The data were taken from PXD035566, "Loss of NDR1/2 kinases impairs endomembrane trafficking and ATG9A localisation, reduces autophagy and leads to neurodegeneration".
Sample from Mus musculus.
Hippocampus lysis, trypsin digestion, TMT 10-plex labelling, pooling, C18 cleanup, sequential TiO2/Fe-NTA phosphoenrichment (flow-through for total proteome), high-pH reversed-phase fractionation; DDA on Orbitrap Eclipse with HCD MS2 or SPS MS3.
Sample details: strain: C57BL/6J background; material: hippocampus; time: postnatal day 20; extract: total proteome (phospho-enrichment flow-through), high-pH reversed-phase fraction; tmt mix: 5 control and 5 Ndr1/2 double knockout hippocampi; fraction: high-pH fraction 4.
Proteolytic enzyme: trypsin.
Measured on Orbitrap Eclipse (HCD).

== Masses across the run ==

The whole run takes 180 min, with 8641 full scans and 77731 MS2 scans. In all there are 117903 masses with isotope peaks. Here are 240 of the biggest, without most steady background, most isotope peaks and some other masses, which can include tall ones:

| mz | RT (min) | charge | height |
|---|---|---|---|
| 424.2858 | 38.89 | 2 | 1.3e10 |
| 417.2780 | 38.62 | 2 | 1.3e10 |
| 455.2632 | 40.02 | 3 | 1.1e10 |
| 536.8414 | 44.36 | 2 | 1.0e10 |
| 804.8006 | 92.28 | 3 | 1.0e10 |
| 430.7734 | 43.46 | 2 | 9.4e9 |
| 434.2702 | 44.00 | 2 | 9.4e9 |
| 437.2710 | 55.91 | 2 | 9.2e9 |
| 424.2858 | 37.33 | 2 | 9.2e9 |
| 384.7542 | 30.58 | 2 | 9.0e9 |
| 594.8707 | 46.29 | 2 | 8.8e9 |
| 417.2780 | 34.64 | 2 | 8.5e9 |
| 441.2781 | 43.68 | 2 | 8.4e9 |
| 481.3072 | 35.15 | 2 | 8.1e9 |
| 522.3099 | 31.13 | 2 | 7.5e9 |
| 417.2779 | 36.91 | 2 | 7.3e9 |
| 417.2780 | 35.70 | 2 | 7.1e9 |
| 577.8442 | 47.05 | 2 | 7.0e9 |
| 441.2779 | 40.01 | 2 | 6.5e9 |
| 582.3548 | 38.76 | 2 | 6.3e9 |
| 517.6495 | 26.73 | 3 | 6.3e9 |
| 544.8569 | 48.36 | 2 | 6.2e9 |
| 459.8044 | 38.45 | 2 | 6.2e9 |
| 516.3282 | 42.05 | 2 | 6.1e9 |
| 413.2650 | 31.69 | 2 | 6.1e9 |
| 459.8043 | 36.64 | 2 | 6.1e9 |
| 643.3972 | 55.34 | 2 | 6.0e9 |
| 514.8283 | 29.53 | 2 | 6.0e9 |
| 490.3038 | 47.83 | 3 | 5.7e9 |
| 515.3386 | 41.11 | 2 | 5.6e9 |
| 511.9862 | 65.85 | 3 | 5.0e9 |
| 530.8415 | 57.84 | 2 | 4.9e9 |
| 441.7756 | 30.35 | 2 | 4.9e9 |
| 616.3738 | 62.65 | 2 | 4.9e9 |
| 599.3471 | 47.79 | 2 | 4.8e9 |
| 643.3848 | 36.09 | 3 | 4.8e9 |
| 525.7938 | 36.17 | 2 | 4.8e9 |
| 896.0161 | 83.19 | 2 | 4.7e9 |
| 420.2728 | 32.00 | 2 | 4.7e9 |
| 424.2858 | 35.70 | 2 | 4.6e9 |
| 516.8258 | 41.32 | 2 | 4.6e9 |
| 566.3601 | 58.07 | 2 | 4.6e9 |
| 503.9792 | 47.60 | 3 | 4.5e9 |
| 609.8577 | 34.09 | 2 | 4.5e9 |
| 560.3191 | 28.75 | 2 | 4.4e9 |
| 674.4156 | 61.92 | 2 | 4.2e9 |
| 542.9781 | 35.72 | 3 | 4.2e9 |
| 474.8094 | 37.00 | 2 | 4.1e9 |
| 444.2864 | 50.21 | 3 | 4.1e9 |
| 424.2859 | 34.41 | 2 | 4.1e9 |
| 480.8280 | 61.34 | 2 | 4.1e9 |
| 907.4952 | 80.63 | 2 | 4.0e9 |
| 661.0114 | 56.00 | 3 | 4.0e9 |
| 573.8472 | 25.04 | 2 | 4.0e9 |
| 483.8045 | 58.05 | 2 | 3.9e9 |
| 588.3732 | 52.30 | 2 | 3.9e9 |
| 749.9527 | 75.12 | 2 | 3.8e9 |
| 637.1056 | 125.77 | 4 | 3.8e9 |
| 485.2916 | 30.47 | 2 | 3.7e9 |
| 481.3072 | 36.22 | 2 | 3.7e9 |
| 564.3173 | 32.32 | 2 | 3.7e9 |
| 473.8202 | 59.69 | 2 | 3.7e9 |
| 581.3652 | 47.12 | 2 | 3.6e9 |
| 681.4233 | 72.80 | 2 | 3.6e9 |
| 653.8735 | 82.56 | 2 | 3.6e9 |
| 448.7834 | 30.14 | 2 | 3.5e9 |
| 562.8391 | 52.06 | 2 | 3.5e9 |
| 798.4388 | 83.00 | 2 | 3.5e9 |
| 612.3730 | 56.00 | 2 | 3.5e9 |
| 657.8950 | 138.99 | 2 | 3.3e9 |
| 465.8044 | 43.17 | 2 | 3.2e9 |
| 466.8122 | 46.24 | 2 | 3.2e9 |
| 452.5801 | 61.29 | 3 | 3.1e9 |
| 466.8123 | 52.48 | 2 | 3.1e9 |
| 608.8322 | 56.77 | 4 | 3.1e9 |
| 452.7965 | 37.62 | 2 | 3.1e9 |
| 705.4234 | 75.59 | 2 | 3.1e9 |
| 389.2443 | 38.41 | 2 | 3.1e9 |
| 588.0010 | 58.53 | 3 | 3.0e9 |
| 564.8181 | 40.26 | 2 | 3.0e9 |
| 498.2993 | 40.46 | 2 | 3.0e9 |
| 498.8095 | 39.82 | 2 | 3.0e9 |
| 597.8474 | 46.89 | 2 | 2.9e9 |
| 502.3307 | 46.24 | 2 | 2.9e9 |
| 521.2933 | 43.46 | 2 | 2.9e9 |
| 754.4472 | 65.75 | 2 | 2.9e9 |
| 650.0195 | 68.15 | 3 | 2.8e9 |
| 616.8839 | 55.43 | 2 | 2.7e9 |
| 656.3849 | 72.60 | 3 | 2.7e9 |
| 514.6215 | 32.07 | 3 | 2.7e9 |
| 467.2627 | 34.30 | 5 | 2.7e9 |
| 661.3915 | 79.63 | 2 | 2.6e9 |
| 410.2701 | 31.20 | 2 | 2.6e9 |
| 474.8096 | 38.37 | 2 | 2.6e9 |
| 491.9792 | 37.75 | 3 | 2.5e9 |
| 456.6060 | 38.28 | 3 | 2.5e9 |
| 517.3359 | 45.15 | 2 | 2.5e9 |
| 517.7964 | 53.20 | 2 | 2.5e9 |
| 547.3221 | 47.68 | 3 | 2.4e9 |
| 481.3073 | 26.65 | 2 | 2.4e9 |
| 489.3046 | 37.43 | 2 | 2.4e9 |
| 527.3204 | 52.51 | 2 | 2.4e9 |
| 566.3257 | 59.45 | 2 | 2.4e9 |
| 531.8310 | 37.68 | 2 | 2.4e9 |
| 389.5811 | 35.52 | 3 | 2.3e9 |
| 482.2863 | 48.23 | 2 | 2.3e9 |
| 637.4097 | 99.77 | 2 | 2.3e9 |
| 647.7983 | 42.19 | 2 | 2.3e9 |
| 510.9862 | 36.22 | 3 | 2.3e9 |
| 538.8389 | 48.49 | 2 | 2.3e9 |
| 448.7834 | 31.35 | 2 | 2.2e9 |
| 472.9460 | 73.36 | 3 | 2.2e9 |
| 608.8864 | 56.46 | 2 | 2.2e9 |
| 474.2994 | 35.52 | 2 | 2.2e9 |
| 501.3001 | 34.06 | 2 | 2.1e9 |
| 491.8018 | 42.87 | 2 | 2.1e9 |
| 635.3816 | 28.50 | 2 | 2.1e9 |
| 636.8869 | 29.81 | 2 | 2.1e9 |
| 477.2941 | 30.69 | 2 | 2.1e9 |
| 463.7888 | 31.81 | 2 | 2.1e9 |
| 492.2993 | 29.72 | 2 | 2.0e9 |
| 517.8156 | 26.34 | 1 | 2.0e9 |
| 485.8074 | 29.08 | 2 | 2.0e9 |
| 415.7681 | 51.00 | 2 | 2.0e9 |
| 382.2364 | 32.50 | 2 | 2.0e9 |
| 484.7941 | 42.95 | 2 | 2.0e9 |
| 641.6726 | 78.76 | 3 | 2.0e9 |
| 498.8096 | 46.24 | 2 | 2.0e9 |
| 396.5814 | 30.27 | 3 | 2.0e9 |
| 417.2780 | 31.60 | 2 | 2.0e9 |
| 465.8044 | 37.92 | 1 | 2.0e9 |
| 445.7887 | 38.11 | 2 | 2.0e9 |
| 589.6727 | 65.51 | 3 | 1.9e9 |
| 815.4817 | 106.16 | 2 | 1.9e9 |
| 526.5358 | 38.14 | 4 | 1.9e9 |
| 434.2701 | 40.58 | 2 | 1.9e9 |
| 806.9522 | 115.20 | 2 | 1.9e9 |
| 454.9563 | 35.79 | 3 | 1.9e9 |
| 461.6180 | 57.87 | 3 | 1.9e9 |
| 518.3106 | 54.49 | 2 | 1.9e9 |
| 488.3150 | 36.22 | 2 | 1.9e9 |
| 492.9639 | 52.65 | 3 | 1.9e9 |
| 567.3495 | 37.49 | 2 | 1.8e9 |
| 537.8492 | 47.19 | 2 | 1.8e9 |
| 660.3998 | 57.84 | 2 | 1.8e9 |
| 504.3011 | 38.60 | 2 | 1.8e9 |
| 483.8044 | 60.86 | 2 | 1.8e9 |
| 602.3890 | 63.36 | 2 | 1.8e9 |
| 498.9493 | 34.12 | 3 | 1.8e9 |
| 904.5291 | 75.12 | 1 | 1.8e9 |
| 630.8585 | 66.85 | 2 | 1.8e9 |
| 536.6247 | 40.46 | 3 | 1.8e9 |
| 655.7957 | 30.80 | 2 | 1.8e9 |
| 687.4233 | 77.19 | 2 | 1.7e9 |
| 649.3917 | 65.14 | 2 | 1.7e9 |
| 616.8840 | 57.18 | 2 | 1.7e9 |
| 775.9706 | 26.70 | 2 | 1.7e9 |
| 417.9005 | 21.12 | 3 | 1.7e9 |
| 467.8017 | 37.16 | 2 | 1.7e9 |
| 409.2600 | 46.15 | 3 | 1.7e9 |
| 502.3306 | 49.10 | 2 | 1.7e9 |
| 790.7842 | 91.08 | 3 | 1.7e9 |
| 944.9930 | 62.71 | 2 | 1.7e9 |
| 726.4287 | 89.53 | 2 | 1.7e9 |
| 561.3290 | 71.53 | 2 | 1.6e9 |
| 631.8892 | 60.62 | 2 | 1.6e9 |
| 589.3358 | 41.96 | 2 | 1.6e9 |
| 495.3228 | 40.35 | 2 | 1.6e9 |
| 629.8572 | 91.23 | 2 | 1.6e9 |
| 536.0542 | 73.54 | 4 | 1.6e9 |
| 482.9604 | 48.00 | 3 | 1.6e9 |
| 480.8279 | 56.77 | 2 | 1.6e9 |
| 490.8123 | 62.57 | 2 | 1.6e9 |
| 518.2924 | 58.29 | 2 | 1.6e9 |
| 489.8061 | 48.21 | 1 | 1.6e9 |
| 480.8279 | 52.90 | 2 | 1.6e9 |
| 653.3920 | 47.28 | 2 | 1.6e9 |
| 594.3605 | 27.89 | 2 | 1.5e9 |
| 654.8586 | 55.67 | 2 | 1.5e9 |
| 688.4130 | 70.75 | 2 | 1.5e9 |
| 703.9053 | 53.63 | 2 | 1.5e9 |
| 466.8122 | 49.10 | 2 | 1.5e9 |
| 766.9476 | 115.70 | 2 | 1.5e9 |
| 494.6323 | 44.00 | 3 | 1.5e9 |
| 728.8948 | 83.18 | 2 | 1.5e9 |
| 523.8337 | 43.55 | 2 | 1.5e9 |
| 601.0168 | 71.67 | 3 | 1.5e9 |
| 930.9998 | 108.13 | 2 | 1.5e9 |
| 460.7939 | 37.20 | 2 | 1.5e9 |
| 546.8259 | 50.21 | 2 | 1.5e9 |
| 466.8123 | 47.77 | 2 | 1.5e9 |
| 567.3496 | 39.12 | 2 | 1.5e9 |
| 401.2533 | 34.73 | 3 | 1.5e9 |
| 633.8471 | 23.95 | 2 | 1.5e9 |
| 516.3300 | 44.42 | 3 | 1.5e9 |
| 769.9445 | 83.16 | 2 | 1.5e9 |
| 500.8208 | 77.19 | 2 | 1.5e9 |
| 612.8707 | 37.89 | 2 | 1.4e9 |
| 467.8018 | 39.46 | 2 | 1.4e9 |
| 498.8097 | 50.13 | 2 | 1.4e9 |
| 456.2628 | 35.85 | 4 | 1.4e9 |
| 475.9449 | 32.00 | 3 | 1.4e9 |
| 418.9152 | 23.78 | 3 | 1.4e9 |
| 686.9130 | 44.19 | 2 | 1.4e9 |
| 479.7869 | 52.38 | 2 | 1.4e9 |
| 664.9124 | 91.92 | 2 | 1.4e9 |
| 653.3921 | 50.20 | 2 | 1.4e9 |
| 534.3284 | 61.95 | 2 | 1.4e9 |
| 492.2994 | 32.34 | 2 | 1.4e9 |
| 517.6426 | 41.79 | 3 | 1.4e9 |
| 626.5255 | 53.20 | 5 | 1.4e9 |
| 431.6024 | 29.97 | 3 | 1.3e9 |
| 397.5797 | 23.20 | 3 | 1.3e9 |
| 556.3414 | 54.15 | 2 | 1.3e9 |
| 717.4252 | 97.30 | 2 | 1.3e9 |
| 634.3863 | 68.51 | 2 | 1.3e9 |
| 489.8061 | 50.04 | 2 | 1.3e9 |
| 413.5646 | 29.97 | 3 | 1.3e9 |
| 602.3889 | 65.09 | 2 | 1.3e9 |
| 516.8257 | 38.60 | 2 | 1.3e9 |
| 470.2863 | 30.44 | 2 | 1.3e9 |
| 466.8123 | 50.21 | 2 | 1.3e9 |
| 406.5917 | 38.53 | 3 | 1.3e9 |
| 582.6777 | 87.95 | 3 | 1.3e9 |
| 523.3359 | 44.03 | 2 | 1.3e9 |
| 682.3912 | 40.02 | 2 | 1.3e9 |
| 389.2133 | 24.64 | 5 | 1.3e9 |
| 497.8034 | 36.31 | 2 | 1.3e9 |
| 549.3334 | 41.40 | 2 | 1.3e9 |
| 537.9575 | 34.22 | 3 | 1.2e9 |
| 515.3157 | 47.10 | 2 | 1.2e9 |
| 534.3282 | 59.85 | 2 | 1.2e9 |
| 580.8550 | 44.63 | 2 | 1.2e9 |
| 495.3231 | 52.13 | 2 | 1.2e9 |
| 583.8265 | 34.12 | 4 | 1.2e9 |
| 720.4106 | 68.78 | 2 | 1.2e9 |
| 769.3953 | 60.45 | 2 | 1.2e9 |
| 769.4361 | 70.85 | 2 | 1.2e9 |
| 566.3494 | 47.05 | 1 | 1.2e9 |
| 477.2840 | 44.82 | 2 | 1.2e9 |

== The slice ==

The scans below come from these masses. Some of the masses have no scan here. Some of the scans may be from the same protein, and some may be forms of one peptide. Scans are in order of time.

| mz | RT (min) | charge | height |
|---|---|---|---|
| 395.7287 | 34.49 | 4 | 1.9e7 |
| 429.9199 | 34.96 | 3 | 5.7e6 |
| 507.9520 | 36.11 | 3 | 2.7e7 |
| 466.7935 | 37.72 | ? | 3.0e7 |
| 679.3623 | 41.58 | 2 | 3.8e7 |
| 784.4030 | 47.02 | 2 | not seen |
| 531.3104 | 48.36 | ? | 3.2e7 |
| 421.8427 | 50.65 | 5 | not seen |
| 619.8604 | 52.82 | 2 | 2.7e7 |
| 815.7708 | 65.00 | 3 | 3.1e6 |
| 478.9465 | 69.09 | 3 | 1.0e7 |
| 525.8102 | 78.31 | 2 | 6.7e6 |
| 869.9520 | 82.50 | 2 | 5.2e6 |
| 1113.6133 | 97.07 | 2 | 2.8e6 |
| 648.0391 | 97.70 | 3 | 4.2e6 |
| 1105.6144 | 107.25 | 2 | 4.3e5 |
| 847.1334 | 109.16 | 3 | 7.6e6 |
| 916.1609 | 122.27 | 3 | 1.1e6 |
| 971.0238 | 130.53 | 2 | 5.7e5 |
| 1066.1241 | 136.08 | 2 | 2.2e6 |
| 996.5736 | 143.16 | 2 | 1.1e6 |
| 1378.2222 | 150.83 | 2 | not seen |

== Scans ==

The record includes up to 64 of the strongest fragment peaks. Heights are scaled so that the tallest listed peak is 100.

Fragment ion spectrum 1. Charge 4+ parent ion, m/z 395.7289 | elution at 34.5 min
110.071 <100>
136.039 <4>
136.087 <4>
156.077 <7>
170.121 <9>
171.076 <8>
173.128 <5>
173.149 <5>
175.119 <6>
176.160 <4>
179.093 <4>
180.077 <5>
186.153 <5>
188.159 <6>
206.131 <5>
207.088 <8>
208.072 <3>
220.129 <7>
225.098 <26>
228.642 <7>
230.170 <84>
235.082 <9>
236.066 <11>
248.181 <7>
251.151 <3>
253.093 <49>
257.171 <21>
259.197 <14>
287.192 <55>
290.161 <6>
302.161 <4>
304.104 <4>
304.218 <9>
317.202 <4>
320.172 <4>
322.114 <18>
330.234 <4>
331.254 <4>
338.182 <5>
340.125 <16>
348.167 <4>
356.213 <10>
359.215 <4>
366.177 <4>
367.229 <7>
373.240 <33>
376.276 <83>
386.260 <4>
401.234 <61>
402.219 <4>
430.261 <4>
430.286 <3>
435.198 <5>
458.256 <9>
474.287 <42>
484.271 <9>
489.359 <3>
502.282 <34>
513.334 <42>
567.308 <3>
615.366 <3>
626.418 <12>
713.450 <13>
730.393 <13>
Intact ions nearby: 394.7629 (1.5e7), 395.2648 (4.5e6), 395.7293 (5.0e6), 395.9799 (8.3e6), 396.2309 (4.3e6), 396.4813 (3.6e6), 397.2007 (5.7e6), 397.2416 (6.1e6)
Leading candidate: [TMT6plex]-GNTLDHSLHK[TMT6plex]
Estimated confidence: very strong, 99%
Interpreted peaks: 376.276 = y1, 513.334 = y2, 257.171 = y2^2, 626.418 = y3, 713.450 = y4, 287.192 = b1, 401.234 = b2, 502.282 = b3, 615.366 = b4, 730.393 = b5, 484.271 = b3-H2O, 259.197 = a1, 373.240 = a2, 474.287 = a3, 207.088 = int(HS-H2O), 225.098 = int(HS), 251.151 = int(LH), 253.093 = int(DH), 320.172 = int(HSL-H2O), 322.114 = int(DHS-H2O), 338.182 = int(HSL), 340.125 = int(DHS), 366.177 = int(LDH), 110.071 = imm H, 230.170 = tag ion

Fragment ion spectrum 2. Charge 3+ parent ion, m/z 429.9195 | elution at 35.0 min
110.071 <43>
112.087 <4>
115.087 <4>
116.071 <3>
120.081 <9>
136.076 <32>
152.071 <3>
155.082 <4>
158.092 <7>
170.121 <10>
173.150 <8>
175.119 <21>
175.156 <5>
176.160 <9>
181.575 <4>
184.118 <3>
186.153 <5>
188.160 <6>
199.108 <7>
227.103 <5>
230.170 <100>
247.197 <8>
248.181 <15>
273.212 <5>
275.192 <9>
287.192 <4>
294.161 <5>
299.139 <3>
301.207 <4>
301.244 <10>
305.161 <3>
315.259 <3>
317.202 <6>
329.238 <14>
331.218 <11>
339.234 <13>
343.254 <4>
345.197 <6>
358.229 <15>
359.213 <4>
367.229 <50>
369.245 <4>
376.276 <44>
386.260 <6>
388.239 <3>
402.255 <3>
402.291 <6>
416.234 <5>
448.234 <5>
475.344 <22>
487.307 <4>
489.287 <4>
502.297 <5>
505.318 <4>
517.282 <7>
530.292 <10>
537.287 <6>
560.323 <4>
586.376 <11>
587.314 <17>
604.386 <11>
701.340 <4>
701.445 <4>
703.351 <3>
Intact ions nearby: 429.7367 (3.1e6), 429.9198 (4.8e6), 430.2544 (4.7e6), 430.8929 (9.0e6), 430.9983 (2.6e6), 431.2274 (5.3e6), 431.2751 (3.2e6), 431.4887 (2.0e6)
Leading candidate: [TMT6plex]-HYGPEVK[TMT6plex]
Estimated confidence: very strong, 99%
Interpreted peaks: 376.276 = y1, 475.344 = y2, 604.386 = y3, 701.445 = y4, 367.229 = b1, 184.118 = b1^2, 530.292 = b2, 587.314 = b3, 294.161 = b3^2, 586.376 = y3-H2O, 339.234 = a1, 502.297 = a2, 110.071 = imm H, 136.076 = imm Y, 230.170 = tag ion

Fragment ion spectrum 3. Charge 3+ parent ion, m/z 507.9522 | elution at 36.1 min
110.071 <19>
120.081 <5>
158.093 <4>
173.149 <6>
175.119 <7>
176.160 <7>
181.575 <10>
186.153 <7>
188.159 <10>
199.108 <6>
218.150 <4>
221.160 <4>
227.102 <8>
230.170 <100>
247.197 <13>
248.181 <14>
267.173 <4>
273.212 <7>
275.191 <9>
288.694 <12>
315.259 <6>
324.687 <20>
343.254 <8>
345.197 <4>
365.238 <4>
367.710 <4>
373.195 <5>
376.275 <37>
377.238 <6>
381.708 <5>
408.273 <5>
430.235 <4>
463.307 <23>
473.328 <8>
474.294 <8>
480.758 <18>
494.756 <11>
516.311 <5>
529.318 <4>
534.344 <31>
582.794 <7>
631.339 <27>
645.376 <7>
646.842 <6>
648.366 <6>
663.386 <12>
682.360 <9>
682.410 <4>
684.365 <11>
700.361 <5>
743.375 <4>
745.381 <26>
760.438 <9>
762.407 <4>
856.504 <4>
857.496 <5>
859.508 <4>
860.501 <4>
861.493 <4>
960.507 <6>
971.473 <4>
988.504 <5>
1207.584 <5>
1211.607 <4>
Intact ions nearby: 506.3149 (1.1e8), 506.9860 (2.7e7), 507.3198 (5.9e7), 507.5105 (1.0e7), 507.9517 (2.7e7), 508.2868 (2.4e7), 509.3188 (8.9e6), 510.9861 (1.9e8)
Leading candidate: [TMT6plex]-FRDNPEASK[TMT6plex]
Estimated confidence: very strong, 99%
Interpreted peaks: 376.275 = y1, 463.307 = y2, 534.344 = y3, 663.386 = y4, 760.438 = y5, 377.238 = b1, 267.173 = b2^2, 648.366 = b3, 324.687 = b3^2, 762.407 = b4, 381.708 = b4^2, 430.235 = b5^2, 988.504 = b6, 494.756 = b6^2, 645.376 = y4-H2O, 516.311 = b2-NH3, 631.339 = b3-NH3, 745.381 = b4-NH3, 373.195 = b4-NH3^2, 971.473 = b6-NH3, 960.507 = a6, 120.081 = imm F, 230.170 = tag ion

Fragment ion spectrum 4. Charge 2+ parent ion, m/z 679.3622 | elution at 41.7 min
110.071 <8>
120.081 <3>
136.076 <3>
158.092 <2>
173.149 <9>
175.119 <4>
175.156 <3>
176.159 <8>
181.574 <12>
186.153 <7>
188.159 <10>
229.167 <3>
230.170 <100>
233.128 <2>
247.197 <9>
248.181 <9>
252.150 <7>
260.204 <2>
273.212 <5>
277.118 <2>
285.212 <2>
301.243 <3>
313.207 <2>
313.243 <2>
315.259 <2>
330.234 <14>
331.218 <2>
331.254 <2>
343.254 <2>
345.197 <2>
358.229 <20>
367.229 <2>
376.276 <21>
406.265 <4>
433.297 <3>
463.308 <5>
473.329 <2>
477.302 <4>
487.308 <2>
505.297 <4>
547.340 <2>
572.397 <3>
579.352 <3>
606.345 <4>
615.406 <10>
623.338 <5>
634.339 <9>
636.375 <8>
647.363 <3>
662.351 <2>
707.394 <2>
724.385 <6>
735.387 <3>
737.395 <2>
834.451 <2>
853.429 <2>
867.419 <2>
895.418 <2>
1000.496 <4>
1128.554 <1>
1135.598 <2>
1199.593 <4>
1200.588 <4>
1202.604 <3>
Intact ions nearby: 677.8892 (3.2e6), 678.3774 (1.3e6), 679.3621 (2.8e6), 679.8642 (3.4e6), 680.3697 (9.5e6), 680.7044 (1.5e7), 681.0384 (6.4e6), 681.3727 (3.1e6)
Leading candidate: [TMT6plex]-QFETC[Carbamidomethyl]SK[TMT6plex]
Estimated confidence: very strong, 99%
Interpreted peaks: 376.276 = y1, 463.308 = y2, 623.338 = y3, 724.385 = y4, 853.429 = y5, 1000.496 = y6, 358.229 = b1, 505.297 = b2, 634.339 = b3, 735.387 = b4, 895.418 = b5, 330.234 = a1, 477.302 = a2, 606.345 = a3, 707.394 = a4, 867.419 = a5, 120.081 = imm F, 230.170 = tag ion

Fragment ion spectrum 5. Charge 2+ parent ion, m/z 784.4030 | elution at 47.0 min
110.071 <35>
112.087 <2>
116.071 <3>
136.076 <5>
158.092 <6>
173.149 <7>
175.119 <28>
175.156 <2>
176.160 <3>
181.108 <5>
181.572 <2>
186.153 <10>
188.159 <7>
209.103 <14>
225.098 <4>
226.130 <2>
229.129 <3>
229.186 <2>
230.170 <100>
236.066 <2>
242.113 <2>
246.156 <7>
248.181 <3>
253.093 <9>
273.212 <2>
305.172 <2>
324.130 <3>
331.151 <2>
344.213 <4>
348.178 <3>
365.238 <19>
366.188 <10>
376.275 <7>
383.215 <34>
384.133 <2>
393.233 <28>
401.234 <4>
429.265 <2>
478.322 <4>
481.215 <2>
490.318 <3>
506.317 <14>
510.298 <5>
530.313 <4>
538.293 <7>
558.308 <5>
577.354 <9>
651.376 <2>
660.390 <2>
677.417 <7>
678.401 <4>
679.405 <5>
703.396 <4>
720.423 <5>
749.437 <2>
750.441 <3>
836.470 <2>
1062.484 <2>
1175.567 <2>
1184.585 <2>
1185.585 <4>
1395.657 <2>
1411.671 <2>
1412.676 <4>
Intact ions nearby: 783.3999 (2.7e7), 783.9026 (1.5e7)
Leading candidate: [TMT6plex]-YIARTGM[Oxidation]M[Oxidation]HAR
Estimated confidence: strong, 90%
Other possibilities: [TMT6plex]-YIATRGM[Oxidation]M[Oxidation]HAR (very weak, 5%)
Two adjacent residues could be the other way round.
Interpreted peaks, taking the likeliest candidate: 175.119 = y1, 246.156 = y2, 383.215 = y3, 1062.484 = y9, 1175.567 = y10, 393.233 = b1, 506.317 = b2, 577.354 = b3, 1185.585 = b8, 158.092 = y1-NH3, 229.129 = y2-NH3, 366.188 = y3-NH3, 365.238 = a1, 478.322 = a2, 181.108 = int(HA-CO), 209.103 = int(HA), 110.071 = imm H, 112.087 = imm R-NH3, 136.076 = imm Y, 230.170 = tag ion

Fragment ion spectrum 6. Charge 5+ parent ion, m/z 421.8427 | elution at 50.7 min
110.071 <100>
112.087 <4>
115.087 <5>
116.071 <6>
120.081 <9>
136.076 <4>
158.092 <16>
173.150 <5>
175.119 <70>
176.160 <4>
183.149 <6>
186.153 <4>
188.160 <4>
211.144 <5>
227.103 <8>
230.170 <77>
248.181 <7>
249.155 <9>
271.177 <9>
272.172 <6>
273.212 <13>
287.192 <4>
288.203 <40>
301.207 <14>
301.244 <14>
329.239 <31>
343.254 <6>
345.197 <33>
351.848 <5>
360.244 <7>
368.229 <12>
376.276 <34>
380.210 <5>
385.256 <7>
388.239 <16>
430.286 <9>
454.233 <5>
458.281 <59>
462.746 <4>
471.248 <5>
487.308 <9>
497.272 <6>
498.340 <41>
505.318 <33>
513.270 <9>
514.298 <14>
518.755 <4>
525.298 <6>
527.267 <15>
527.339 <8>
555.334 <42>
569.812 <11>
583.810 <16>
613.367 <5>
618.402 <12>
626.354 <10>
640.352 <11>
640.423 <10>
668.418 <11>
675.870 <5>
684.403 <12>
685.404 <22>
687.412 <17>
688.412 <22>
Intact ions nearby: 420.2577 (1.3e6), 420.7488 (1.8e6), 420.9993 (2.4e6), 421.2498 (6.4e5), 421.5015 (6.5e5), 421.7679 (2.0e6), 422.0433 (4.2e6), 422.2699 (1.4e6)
Leading candidate: [TMT6plex]-ASHQDRELLAHLEK[TMT6plex]
Estimated confidence: very strong, 99%
Interpreted peaks: 376.276 = y1, 505.318 = y2, 618.402 = y3, 301.207 = b1, 388.239 = b2, 525.298 = b3, 462.746 = b6^2, 527.267 = b7^2, 351.848 = b7^3, 583.810 = b8^2, 640.352 = b9^2, 675.870 = b10^2, 487.308 = y2-H2O, 454.233 = b6-NH3^2, 518.755 = b7-NH3^2, 273.212 = a1, 360.244 = a2, 110.071 = imm H, 112.087 = imm R-NH3, 230.170 = tag ion

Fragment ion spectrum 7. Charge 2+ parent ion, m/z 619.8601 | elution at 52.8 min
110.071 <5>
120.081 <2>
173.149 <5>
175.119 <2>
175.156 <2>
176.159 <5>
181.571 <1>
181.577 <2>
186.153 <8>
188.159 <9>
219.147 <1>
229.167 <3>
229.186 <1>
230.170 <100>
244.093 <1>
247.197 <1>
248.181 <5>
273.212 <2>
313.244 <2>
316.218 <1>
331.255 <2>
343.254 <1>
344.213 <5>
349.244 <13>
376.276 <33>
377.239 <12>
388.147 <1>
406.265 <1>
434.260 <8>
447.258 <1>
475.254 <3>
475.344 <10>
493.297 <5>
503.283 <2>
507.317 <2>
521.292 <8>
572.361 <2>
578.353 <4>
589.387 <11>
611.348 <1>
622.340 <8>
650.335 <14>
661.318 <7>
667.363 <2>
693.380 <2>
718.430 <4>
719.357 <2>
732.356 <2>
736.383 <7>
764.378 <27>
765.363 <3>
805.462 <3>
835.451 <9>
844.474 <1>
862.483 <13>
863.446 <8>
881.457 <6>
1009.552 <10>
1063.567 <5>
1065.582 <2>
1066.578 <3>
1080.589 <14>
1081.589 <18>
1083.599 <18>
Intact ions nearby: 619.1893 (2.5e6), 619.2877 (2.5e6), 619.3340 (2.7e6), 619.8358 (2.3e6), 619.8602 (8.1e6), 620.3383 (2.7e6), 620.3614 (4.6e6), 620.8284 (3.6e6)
Leading candidate: [TMT6plex]-FGSENVK[TMT6plex]
Estimated confidence: very strong, 99%
Interpreted peaks: 376.276 = y1, 475.344 = y2, 589.387 = y3, 718.430 = y4, 805.462 = y5, 862.483 = y6, 377.239 = b1, 434.260 = b2, 521.292 = b3, 650.335 = b4, 764.378 = b5, 863.446 = b6, 572.361 = y3-NH3, 844.474 = y6-H2O, 503.283 = b3-H2O, 349.244 = a1, 406.265 = a2, 493.297 = a3, 622.340 = a4, 736.383 = a5, 835.451 = a6, 611.348 = p-NH3^2, 388.147 = int(GSEN), 120.081 = imm F, 230.170 = tag ion
Another precursor seems to contribute: [TMT6plex]-NMADAMK[TMT6plex] (2+, m/z 619.83): 475.254 = b2, 507.317 = y2, 578.353 = y3, 661.318 = b4, 693.380 = y4, 732.356 = b5

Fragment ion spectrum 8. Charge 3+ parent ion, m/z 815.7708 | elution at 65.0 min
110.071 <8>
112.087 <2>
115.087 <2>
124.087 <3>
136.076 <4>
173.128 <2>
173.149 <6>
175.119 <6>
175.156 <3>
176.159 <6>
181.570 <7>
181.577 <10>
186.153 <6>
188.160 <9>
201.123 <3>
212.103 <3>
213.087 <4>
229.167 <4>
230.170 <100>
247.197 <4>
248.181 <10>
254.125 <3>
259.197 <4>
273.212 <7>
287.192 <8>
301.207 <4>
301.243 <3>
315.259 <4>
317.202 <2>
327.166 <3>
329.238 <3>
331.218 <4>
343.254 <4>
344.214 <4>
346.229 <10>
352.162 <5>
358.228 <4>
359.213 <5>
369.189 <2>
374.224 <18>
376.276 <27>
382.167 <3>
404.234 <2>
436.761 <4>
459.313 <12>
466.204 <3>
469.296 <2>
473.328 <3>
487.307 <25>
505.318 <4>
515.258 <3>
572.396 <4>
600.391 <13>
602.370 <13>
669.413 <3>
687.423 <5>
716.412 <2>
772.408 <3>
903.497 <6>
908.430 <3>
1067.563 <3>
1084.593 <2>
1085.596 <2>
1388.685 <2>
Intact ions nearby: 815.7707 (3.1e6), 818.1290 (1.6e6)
Leading candidate: [TMT6plex]-GSLISTDSGNSLPDRNPEK[TMT6plex]
Estimated confidence: very strong, 99%
Interpreted peaks: 376.276 = y1, 505.318 = y2, 602.370 = y3, 716.412 = y4, 436.761 = y5^2, 1084.593 = y7, 287.192 = b1, 374.224 = b2, 487.307 = b3, 600.391 = b4, 687.423 = b5, 903.497 = b7, 1067.563 = y7-NH3, 469.296 = b3-H2O, 669.413 = b5-H2O, 259.197 = a1, 346.229 = a2, 459.313 = a3, 572.396 = a4, 369.189 = int(PDR), 112.087 = imm R-NH3, 230.170 = tag ion, 1085.596 = y7 iso1

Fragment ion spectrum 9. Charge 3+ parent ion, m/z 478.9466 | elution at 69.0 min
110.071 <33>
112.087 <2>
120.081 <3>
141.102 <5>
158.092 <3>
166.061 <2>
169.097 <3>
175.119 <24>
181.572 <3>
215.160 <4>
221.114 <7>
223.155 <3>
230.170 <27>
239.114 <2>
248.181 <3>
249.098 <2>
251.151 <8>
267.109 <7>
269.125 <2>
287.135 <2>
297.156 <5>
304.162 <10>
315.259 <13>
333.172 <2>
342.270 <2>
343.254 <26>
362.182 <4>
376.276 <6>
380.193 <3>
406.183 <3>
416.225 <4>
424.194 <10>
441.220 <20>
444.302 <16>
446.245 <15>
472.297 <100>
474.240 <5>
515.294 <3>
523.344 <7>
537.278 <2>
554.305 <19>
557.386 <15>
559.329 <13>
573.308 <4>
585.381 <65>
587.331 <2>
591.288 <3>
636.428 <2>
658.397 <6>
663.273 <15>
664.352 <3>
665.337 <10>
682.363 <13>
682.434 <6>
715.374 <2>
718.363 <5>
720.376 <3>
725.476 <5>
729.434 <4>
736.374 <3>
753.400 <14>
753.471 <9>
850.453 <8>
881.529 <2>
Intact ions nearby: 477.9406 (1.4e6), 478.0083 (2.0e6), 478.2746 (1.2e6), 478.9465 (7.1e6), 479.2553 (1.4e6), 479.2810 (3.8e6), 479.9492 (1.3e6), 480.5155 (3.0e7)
Leading candidate: [TMT6plex]-IELPAQLHER
Estimated confidence: very strong, 99%
Interpreted peaks: 175.119 = y1, 304.162 = y2, 441.220 = y3, 221.114 = y3^2, 554.305 = y4, 682.363 = y5, 753.400 = y6, 850.453 = y7, 343.254 = b1, 472.297 = b2, 585.381 = b3, 682.434 = b4, 753.471 = b5, 881.529 = b6, 158.092 = y1-NH3, 287.135 = y2-NH3, 424.194 = y3-NH3, 537.278 = y4-NH3, 664.352 = y5-H2O, 665.337 = y5-NH3, 333.172 = y5-NH3^2, 736.374 = y6-NH3, 315.259 = a1, 444.302 = a2, 557.386 = a3, 725.476 = a5, 141.102 = int(PA-CO), 169.097 = int(PA), 223.155 = int(LH-CO), 239.114 = int(HE-CO), 249.098 = int(HE-H2O), 251.151 = int(LH), 267.109 = int(HE), 297.156 = int(PAQ), 362.182 = int(LHE-H2O), 380.193 = int(LHE), 110.071 = imm H, 112.087 = imm R-NH3, 230.170 = tag ion

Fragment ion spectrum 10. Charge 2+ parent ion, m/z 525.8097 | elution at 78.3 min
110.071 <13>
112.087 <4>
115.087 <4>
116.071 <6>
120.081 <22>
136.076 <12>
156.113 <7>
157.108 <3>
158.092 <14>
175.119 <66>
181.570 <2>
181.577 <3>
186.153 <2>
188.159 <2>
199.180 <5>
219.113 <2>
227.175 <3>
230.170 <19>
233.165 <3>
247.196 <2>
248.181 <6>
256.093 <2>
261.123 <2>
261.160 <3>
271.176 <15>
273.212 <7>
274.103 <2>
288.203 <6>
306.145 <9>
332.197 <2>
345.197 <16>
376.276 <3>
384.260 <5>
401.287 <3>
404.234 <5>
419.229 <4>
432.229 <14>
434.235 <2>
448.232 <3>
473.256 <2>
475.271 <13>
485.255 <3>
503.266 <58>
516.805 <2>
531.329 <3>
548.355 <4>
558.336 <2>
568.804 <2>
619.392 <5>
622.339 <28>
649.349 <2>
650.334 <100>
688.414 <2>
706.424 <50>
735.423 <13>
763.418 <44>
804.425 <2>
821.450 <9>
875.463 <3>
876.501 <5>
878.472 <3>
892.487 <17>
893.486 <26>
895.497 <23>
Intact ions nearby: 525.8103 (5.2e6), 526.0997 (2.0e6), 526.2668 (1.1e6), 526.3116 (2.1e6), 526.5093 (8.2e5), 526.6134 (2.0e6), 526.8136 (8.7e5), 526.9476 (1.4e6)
Leading candidate: [TMT6plex]-DSAFLLR
Estimated confidence: very strong, 99%
Interpreted peaks: 175.119 = y1, 288.203 = y2, 401.287 = y3, 548.355 = y4, 619.392 = y5, 706.424 = y6, 345.197 = b1, 432.229 = b2, 503.266 = b3, 650.334 = b4, 763.418 = b5, 876.501 = b6, 157.108 = y1-H2O, 158.092 = y1-NH3, 271.176 = y2-NH3, 384.260 = y3-NH3, 531.329 = y4-NH3, 688.414 = y6-H2O, 485.255 = b3-H2O, 404.234 = a2, 475.271 = a3, 622.339 = a4, 735.423 = a5, 516.805 = p-H2O^2, 199.180 = int(LL-CO), 219.113 = int(AF), 227.175 = int(LL), 233.165 = int(FL-CO), 261.160 = int(FL), 306.145 = int(SAF), 332.197 = int(AFL), 419.229 = int(SAFL), 112.087 = imm R-NH3, 120.081 = imm F, 230.170 = tag ion

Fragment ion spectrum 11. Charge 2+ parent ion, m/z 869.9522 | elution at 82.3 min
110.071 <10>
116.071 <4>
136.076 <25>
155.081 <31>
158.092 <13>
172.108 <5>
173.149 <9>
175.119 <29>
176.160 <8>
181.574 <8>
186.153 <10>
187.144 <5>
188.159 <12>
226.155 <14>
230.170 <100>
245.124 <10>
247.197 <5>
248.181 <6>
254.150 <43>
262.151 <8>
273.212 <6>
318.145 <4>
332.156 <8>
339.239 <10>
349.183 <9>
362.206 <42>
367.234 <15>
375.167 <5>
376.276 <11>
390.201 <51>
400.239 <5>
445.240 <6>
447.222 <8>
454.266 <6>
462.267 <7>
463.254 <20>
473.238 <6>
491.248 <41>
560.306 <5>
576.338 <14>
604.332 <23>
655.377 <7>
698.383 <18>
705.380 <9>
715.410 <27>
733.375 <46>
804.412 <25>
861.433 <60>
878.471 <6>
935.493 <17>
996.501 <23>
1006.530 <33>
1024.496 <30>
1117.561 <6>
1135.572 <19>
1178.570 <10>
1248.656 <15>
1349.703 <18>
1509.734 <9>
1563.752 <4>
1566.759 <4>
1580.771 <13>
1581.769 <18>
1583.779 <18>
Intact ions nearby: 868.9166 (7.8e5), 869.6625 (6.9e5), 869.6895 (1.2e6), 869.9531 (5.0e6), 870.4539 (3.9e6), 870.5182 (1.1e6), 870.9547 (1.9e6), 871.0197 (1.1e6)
Leading candidate: [TMT6plex]-C[Carbamidomethyl]TIEAGYPGVLSSR
Estimated confidence: very strong, 99%
Interpreted peaks: 175.119 = y1, 262.151 = y2, 349.183 = y3, 462.267 = y4, 715.410 = y7, 878.471 = y8, 935.493 = y9, 1006.530 = y10, 1135.572 = y11, 1248.656 = y12, 1349.703 = y13, 390.201 = b1, 491.248 = b2, 604.332 = b3, 733.375 = b4, 804.412 = b5, 861.433 = b6, 1024.496 = b7, 1178.570 = b9, 158.092 = y1-NH3, 245.124 = y2-NH3, 332.156 = y3-NH3, 445.240 = y4-NH3, 698.383 = y7-NH3, 1117.561 = y11-H2O, 473.238 = b2-H2O, 362.206 = a1, 463.254 = a2, 576.338 = a3, 705.380 = a4, 996.501 = a7, 155.081 = int(PG), 254.150 = int(PGV), 318.145 = int(GYP), 367.234 = int(PGVL), 375.167 = int(GYPG), 454.266 = int(PGVLS), 136.076 = imm Y, 230.170 = tag ion

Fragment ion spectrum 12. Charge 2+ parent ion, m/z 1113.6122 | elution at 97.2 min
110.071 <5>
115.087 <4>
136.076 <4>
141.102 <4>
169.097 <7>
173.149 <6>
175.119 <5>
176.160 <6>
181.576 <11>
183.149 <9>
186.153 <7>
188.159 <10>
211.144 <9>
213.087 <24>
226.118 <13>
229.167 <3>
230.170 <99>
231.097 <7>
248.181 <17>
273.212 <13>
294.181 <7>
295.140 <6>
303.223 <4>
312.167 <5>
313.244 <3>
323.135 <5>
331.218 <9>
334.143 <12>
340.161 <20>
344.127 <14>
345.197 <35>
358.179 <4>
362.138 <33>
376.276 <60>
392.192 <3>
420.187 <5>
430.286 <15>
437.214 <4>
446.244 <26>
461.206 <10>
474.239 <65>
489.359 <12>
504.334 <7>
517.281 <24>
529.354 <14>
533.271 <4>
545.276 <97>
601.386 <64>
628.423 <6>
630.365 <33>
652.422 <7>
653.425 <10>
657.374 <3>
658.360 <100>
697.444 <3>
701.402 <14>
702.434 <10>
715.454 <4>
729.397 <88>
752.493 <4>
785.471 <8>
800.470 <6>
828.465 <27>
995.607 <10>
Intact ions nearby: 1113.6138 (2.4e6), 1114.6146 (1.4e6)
Leading candidate: [TMT6plex]-DEALAVPAGNPLM[Oxidation]TPQK[TMT6plex]
Estimated confidence: very strong, 99%
Interpreted peaks: 376.276 = y1, 504.334 = y2, 601.386 = y3, 702.434 = y4, 345.197 = b1, 474.239 = b2, 545.276 = b3, 658.360 = b4, 729.397 = b5, 828.465 = b6, 785.471 = y5-CH4SO, 995.607 = y7-CH4SO, 446.244 = a2, 517.281 = a3, 630.365 = a4, 701.402 = a5, 800.470 = a6, 141.102 = int(PA-CO), 169.097 = int(PA), 183.149 = int(PL-CO), 211.144 = int(PL), 226.118 = int(PQ), 340.161 = int(PAGN), 358.179 = int(PLM[Oxidation]), 437.214 = int(PAGNP), 230.170 = tag ion

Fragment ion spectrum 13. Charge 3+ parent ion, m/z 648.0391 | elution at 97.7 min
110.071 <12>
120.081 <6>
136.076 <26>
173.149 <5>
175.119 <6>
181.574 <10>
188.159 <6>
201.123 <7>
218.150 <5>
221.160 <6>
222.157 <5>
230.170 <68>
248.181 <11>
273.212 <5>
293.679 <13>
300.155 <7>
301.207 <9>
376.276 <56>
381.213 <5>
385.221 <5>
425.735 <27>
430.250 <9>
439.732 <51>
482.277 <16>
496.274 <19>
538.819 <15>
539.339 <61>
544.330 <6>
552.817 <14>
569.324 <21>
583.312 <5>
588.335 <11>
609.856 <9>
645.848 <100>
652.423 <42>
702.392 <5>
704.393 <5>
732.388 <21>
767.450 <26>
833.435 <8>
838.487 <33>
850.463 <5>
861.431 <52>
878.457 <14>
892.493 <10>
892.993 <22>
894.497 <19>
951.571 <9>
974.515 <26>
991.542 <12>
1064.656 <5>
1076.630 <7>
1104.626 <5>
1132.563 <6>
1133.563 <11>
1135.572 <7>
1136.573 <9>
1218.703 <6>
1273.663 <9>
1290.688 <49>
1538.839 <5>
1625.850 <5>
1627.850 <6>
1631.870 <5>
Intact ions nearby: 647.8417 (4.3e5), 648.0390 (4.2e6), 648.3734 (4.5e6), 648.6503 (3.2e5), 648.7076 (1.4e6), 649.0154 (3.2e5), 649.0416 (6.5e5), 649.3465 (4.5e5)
Leading candidate: [TMT6plex]-AERYELIADIYK[TMT6plex]
Estimated confidence: very strong, 99%
Interpreted peaks: 376.276 = y1, 539.339 = y2, 652.423 = y3, 767.450 = y4, 838.487 = y5, 951.571 = y6, 1064.656 = y7, 301.207 = b1, 430.250 = b2, 293.679 = b3^2, 878.457 = b5, 439.732 = b5^2, 991.542 = b6, 496.274 = b6^2, 1104.626 = b7, 552.817 = b7^2, 588.335 = b8^2, 1290.688 = b9, 645.848 = b9^2, 702.392 = b10^2, 569.324 = b3-NH3, 732.388 = b4-NH3, 861.431 = b5-NH3, 974.515 = b6-NH3, 1273.663 = b9-NH3, 273.212 = a1, 850.463 = a5, 1076.630 = a7, 300.155 = int(IAD), 136.076 = imm Y, 230.170 = tag ion

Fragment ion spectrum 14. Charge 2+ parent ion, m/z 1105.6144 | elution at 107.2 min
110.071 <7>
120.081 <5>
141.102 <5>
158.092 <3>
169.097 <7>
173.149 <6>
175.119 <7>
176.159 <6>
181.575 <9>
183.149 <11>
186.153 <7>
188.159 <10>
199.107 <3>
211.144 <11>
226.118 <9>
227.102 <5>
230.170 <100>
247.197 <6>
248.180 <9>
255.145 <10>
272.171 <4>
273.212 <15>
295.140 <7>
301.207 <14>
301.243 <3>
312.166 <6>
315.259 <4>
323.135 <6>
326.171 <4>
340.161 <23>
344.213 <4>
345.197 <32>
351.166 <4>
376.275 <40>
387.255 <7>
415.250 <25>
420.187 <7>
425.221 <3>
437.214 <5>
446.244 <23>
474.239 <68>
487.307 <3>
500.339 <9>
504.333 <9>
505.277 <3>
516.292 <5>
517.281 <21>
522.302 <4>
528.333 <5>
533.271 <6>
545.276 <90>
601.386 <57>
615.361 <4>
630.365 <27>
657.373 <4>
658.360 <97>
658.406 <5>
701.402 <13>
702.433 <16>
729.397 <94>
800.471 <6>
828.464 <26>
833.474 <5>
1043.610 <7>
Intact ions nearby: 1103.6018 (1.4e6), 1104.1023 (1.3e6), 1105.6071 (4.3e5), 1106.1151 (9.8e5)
Compared with scan 12, this peptide measures about 16.00 Da lighter. The peaks in common include that scan's b3, b4, b5, b6, y1, y2, y3 and y4.
Leading candidate: [TMT6plex]-DEALAVPAGNPLMTPQK[TMT6plex]
Estimated confidence: very strong, 99%
Interpreted peaks: 376.275 = y1, 504.333 = y2, 601.386 = y3, 702.433 = y4, 833.474 = y5, 1043.610 = y7, 345.197 = b1, 474.239 = b2, 545.276 = b3, 658.360 = b4, 729.397 = b5, 828.464 = b6, 487.307 = y2-NH3, 446.244 = a2, 517.281 = a3, 630.365 = a4, 701.402 = a5, 800.471 = a6, 141.102 = int(PA-CO), 169.097 = int(PA), 183.149 = int(PL-CO), 199.107 = int(TP), 211.144 = int(PL), 226.118 = int(PQ), 340.161 = int(PAGN), 437.214 = int(PAGNP), 230.170 = tag ion

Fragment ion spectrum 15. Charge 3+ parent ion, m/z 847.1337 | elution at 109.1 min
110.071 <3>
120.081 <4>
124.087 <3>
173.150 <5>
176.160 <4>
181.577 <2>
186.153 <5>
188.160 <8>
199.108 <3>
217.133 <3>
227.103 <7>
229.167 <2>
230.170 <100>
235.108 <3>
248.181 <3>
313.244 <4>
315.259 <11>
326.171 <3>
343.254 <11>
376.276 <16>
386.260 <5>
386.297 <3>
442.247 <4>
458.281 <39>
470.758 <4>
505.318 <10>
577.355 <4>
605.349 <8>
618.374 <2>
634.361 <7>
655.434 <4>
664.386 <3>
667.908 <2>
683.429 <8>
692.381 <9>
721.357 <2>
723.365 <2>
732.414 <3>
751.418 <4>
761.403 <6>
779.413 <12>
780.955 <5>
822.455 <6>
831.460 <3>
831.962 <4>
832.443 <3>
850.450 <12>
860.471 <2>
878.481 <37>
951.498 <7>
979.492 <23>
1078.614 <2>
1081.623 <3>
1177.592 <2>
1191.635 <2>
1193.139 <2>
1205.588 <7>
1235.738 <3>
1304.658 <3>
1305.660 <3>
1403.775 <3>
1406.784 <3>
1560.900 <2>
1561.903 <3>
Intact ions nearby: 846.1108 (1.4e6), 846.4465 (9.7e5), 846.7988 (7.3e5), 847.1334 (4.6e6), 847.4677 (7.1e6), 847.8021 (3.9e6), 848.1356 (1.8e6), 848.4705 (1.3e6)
Leading candidate: [TMT6plex]-LDFSSAEPEVK[TMT6plex]PFEEK[TMT6plex]
Estimated confidence: very strong, 99%
Interpreted peaks: 376.276 = y1, 505.318 = y2, 634.361 = y3, 878.481 = y5, 1235.738 = y6, 618.374 = y6^2, 667.908 = y7^2, 1560.900 = y9, 780.955 = y9^2, 343.254 = b1, 458.281 = b2, 605.349 = b3, 692.381 = b4, 779.413 = b5, 850.450 = b6, 979.492 = b7, 1205.588 = b9, 1304.658 = b10, 831.460 = b11^2, 860.471 = y5-H2O, 761.403 = b5-H2O, 832.443 = b6-H2O, 822.455 = b11-H2O^2, 315.259 = a1, 577.355 = a3, 664.386 = a4, 751.418 = a5, 951.498 = a7, 1177.592 = a9, 199.108 = int(EP-CO), 227.103 = int(EP), 235.108 = int(FS), 326.171 = int(PEV), 683.429 = int(PEVK[TMT6plex]), 120.081 = imm F, 230.170 = tag ion, 831.962 = b11^2 iso1, 1305.660 = b10 iso1, 1561.903 = y9 iso1

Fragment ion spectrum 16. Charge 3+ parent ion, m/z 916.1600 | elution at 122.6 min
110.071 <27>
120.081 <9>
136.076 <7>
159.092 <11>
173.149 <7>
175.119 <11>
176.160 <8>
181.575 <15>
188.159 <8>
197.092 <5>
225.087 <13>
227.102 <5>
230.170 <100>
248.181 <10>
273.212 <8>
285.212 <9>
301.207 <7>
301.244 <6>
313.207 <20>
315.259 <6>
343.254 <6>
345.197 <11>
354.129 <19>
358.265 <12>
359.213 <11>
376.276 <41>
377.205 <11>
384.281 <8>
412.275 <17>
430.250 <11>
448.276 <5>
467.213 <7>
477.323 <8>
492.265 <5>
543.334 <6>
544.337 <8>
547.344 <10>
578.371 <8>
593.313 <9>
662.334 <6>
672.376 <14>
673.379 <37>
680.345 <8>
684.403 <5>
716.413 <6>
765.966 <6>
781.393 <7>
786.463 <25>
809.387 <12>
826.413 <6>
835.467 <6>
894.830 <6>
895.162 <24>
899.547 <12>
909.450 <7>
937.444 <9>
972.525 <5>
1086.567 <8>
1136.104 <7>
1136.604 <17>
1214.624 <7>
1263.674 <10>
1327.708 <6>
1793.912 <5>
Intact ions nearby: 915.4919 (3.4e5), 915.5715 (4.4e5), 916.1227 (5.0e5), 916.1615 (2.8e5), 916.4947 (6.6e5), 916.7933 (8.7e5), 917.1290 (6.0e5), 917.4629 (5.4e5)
Leading candidate: [TMT6plex]-M[Oxidation]VPEEEQELRAQLEQLTTK[TMT6plex]
Estimated confidence: strong, 90%
Interpreted peaks: 376.276 = y1, 477.323 = y2, 578.371 = y3, 1136.104 = y17^2, 377.205 = b1, 358.265 = y1-H2O, 412.275 = b2-CH4SO, 448.276 = a2, 894.830 = p-CH4SO^3, 230.170 = tag ion, 1136.604 = y17^2 iso1

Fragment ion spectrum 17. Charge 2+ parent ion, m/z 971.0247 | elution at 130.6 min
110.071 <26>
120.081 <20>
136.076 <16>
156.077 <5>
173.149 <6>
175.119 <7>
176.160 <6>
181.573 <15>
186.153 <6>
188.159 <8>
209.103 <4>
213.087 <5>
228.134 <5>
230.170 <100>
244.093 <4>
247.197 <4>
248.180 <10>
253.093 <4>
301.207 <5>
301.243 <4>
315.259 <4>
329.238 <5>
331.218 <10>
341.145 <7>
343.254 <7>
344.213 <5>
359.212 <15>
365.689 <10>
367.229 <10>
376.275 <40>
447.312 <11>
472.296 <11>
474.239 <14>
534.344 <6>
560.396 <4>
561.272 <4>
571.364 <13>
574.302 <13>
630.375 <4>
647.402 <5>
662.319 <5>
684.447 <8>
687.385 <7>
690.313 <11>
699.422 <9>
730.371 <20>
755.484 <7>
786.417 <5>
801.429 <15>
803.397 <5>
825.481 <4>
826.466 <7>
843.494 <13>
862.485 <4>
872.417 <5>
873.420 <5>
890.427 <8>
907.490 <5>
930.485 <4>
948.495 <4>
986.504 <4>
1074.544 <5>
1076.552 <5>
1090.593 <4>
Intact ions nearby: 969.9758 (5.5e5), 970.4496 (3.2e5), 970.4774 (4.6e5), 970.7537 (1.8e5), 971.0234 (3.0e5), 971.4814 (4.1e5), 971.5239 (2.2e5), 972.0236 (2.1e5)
Leading candidate: [TMT6plex]-EDSELSIAFC[Carbamidomethyl]LAK[TMT6plex]
Estimated confidence: very strong, 99%
Interpreted peaks: 376.275 = y1, 447.312 = y2, 560.396 = y3, 359.212 = b1, 474.239 = b2, 561.272 = b3, 690.313 = b4, 803.397 = b5, 890.427 = b6, 1074.544 = b8, 872.417 = b6-H2O, 331.218 = a1, 662.319 = a4, 120.081 = imm F, 230.170 = tag ion, 873.420 = b6-H2O iso1

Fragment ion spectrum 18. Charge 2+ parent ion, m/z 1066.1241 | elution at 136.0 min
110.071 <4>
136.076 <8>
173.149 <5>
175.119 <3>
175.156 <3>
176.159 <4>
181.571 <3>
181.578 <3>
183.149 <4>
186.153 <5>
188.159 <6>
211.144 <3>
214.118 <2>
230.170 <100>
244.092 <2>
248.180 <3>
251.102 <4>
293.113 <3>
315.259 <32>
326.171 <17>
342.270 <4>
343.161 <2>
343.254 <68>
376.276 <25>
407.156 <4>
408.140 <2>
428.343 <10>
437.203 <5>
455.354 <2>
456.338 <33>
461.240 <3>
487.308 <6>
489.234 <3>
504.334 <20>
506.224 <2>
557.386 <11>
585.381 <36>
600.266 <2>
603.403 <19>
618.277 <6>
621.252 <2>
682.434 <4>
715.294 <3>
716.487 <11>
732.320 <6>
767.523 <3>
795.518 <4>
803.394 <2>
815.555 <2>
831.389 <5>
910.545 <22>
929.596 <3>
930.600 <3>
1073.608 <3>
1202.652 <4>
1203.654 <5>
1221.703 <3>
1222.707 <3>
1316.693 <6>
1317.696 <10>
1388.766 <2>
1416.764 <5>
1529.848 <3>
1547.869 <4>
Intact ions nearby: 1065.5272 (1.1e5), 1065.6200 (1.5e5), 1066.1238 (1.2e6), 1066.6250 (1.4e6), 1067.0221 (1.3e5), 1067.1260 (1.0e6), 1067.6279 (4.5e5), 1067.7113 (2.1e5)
Leading candidate: [TMT6plex]-LIEPLDYENVIVQK[TMT6plex]
Estimated confidence: very strong, 99%
Interpreted peaks: 376.276 = y1, 504.334 = y2, 603.403 = y3, 716.487 = y4, 815.555 = y5, 929.596 = y6, 1221.703 = y8, 343.254 = b1, 456.338 = b2, 585.381 = b3, 682.434 = b4, 795.518 = b5, 910.545 = b6, 1073.608 = b7, 1202.652 = b8, 1316.693 = b9, 487.308 = y2-NH3, 1529.848 = y11-NH3, 315.259 = a1, 428.343 = a2, 557.386 = a3, 767.523 = a5, 183.149 = int(PL-CO), 211.144 = int(PL), 214.118 = int(NV), 244.092 = int(EN), 293.113 = int(YE), 326.171 = int(PLD), 343.161 = int(ENV), 407.156 = int(YEN), 408.140 = int(DYE), 489.234 = int(PLDY), 506.224 = int(YENV), 618.277 = int(PLDYE), 732.320 = int(PLDYEN), 136.076 = imm Y, 230.170 = tag ion, 930.600 = y6 iso1, 1203.654 = b8 iso1, 1222.707 = y8 iso1

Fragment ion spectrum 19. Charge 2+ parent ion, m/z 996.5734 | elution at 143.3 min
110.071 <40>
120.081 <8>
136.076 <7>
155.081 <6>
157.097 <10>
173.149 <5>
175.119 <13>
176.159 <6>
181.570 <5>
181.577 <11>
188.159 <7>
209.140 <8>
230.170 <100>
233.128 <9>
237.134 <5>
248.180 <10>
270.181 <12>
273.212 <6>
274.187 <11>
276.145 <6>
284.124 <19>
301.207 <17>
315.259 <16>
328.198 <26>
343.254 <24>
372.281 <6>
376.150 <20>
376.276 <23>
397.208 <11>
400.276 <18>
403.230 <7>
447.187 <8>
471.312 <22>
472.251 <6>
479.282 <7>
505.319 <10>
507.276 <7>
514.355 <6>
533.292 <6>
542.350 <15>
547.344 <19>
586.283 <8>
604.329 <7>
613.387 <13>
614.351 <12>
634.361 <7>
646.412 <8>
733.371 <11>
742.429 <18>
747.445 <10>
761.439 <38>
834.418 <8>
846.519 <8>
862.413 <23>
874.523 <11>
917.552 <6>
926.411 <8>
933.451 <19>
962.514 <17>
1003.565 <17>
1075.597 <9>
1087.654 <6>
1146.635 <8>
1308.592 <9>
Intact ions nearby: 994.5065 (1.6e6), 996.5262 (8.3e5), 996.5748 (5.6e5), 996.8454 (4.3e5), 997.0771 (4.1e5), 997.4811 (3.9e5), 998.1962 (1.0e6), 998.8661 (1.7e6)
Leading candidate: [TMT6plex]-IQAAEYGLAVLEEK[TMT6plex]
Estimated confidence: very strong, 99%
Interpreted peaks: 376.276 = y1, 505.319 = y2, 634.361 = y3, 747.445 = y4, 846.519 = y5, 917.552 = y6, 1087.654 = y8, 343.254 = b1, 471.312 = b2, 542.350 = b3, 613.387 = b4, 742.429 = b5, 962.514 = b7, 1075.597 = b8, 1146.635 = b9, 315.259 = a1, 514.355 = a3, 136.076 = imm Y, 230.170 = tag ion

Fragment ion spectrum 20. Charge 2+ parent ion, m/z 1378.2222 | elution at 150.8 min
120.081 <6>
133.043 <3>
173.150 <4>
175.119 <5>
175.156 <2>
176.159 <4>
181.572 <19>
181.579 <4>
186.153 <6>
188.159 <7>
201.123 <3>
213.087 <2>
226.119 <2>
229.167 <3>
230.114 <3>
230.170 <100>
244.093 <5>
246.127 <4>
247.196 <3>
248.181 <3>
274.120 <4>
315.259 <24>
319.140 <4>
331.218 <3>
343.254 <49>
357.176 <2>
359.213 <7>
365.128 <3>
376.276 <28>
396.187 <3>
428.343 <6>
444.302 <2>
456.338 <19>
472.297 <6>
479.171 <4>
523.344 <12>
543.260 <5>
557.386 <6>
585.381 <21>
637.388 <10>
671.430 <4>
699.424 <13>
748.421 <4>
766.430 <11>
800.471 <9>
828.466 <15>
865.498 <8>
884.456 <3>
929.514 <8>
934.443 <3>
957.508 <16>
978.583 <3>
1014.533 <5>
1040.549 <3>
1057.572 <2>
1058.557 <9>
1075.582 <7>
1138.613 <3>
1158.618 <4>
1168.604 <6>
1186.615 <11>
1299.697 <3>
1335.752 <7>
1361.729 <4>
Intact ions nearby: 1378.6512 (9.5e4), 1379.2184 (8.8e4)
Leading candidate: [TMT6plex]-LLENEETQINGFC[Carbamidomethyl]IVENFK[TMT6plex]
Estimated confidence: very strong, 99%
Interpreted peaks: 376.276 = y1, 523.344 = y2, 637.388 = y3, 766.430 = y4, 865.498 = y5, 978.583 = y6, 1138.613 = y7, 343.254 = b1, 456.338 = b2, 585.381 = b3, 699.424 = b4, 828.466 = b5, 957.508 = b6, 1058.557 = b7, 1186.615 = b8, 1299.697 = b9, 748.421 = y4-H2O, 1040.549 = b7-H2O, 1168.604 = b8-H2O, 315.259 = a1, 428.343 = a2, 557.386 = a3, 671.430 = a4, 800.471 = a5, 929.514 = a6, 1158.618 = a8, 230.114 = int(TQ), 244.093 = int(EN), 246.127 = int(C[Carbamidomethyl]I-CO), 274.120 = int(C[Carbamidomethyl]I), 319.140 = int(NGF), 357.176 = int(LEN), 365.128 = int(GFC[Carbamidomethyl]), 479.171 = int(NGFC[Carbamidomethyl]), 120.081 = imm F, 133.043 = imm C(cam), 230.170 = tag ion

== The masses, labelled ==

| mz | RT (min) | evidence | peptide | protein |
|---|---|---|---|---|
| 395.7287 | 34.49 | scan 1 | [TMT6plex]-GNTLDHSLHK[TMT6plex] | Dock9 |
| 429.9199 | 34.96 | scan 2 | [TMT6plex]-HYGPEVK[TMT6plex] | Dock9 |
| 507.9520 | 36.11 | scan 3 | [TMT6plex]-FRDNPEASK[TMT6plex] | Dock9 |
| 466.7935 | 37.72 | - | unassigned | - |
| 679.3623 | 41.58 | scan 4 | [TMT6plex]-QFETC[Carbamidomethyl]SK[TMT6plex] | Dock9 |
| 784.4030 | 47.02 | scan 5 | [TMT6plex]-YIARTGM[Oxidation]M[Oxidation]HAR | Dock9 |
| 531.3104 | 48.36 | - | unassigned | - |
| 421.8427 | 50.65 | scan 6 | [TMT6plex]-ASHQDRELLAHLEK[TMT6plex] | Bicd2 |
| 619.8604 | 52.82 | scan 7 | [TMT6plex]-FGSENVK[TMT6plex] | Dock9 |
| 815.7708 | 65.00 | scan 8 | [TMT6plex]-GSLISTDSGNSLPDRNPEK[TMT6plex] | Dock9 |
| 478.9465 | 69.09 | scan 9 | [TMT6plex]-IELPAQLHER | Dock9 |
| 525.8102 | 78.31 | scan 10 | [TMT6plex]-DSAFLLR | Rlbp1 |
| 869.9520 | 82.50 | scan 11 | [TMT6plex]-C[Carbamidomethyl]TIEAGYPGVLSSR | Rlbp1 |
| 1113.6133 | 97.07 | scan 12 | [TMT6plex]-DEALAVPAGNPLM[Oxidation]TPQK[TMT6plex] | Dock9 |
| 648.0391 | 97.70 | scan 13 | [TMT6plex]-AERYELIADIYK[TMT6plex] | Dock9 |
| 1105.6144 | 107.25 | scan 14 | [TMT6plex]-DEALAVPAGNPLMTPQK[TMT6plex] | Dock9 |
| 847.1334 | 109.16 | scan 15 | [TMT6plex]-LDFSSAEPEVK[TMT6plex]PFEEK[TMT6plex] | Dock9 |
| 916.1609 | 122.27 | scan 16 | [TMT6plex]-M[Oxidation]VPEEEQELRAQLEQLTTK[TMT6plex] | Rlbp1 |
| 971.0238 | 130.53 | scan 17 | [TMT6plex]-EDSELSIAFC[Carbamidomethyl]LAK[TMT6plex] | Dock9 |
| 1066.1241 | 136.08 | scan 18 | [TMT6plex]-LIEPLDYENVIVQK[TMT6plex] | Dock9 |
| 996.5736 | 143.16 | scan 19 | [TMT6plex]-IQAAEYGLAVLEEK[TMT6plex] | Bicd2 |
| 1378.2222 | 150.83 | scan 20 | [TMT6plex]-LLENEETQINGFC[Carbamidomethyl]IVENFK[TMT6plex] | Rlbp1 |

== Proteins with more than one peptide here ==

- Scans 1, 2, 3, 4, 5, 7, 8, 9, 12, 13, 14, 15, 17 and 18: 13 peptides of Dedicator of cytokinesis protein 9 (Dock9, Q8BIK4). These scans cover residues 44-56, 59-72, 359-374, 618-624, 725-734, 805-811, 1021-1029, 1207-1233, 1263-1281, 1361-1371, 1714-1725 and 1826-1832 of its 2055 residues.
- Scans 6 and 19: 2 peptides of Protein bicaudal D homolog 2 (Bicd2, Q921C5). These scans cover residues 41-54 and 493-506 of its 820 residues.
- Scans 10, 11, 16 and 20: 4 peptides of Retinaldehyde-binding protein 1 (Rlbp1, Q9Z275). These scans cover residues 10-28, 92-98, 138-151 and 187-205 of its 317 residues.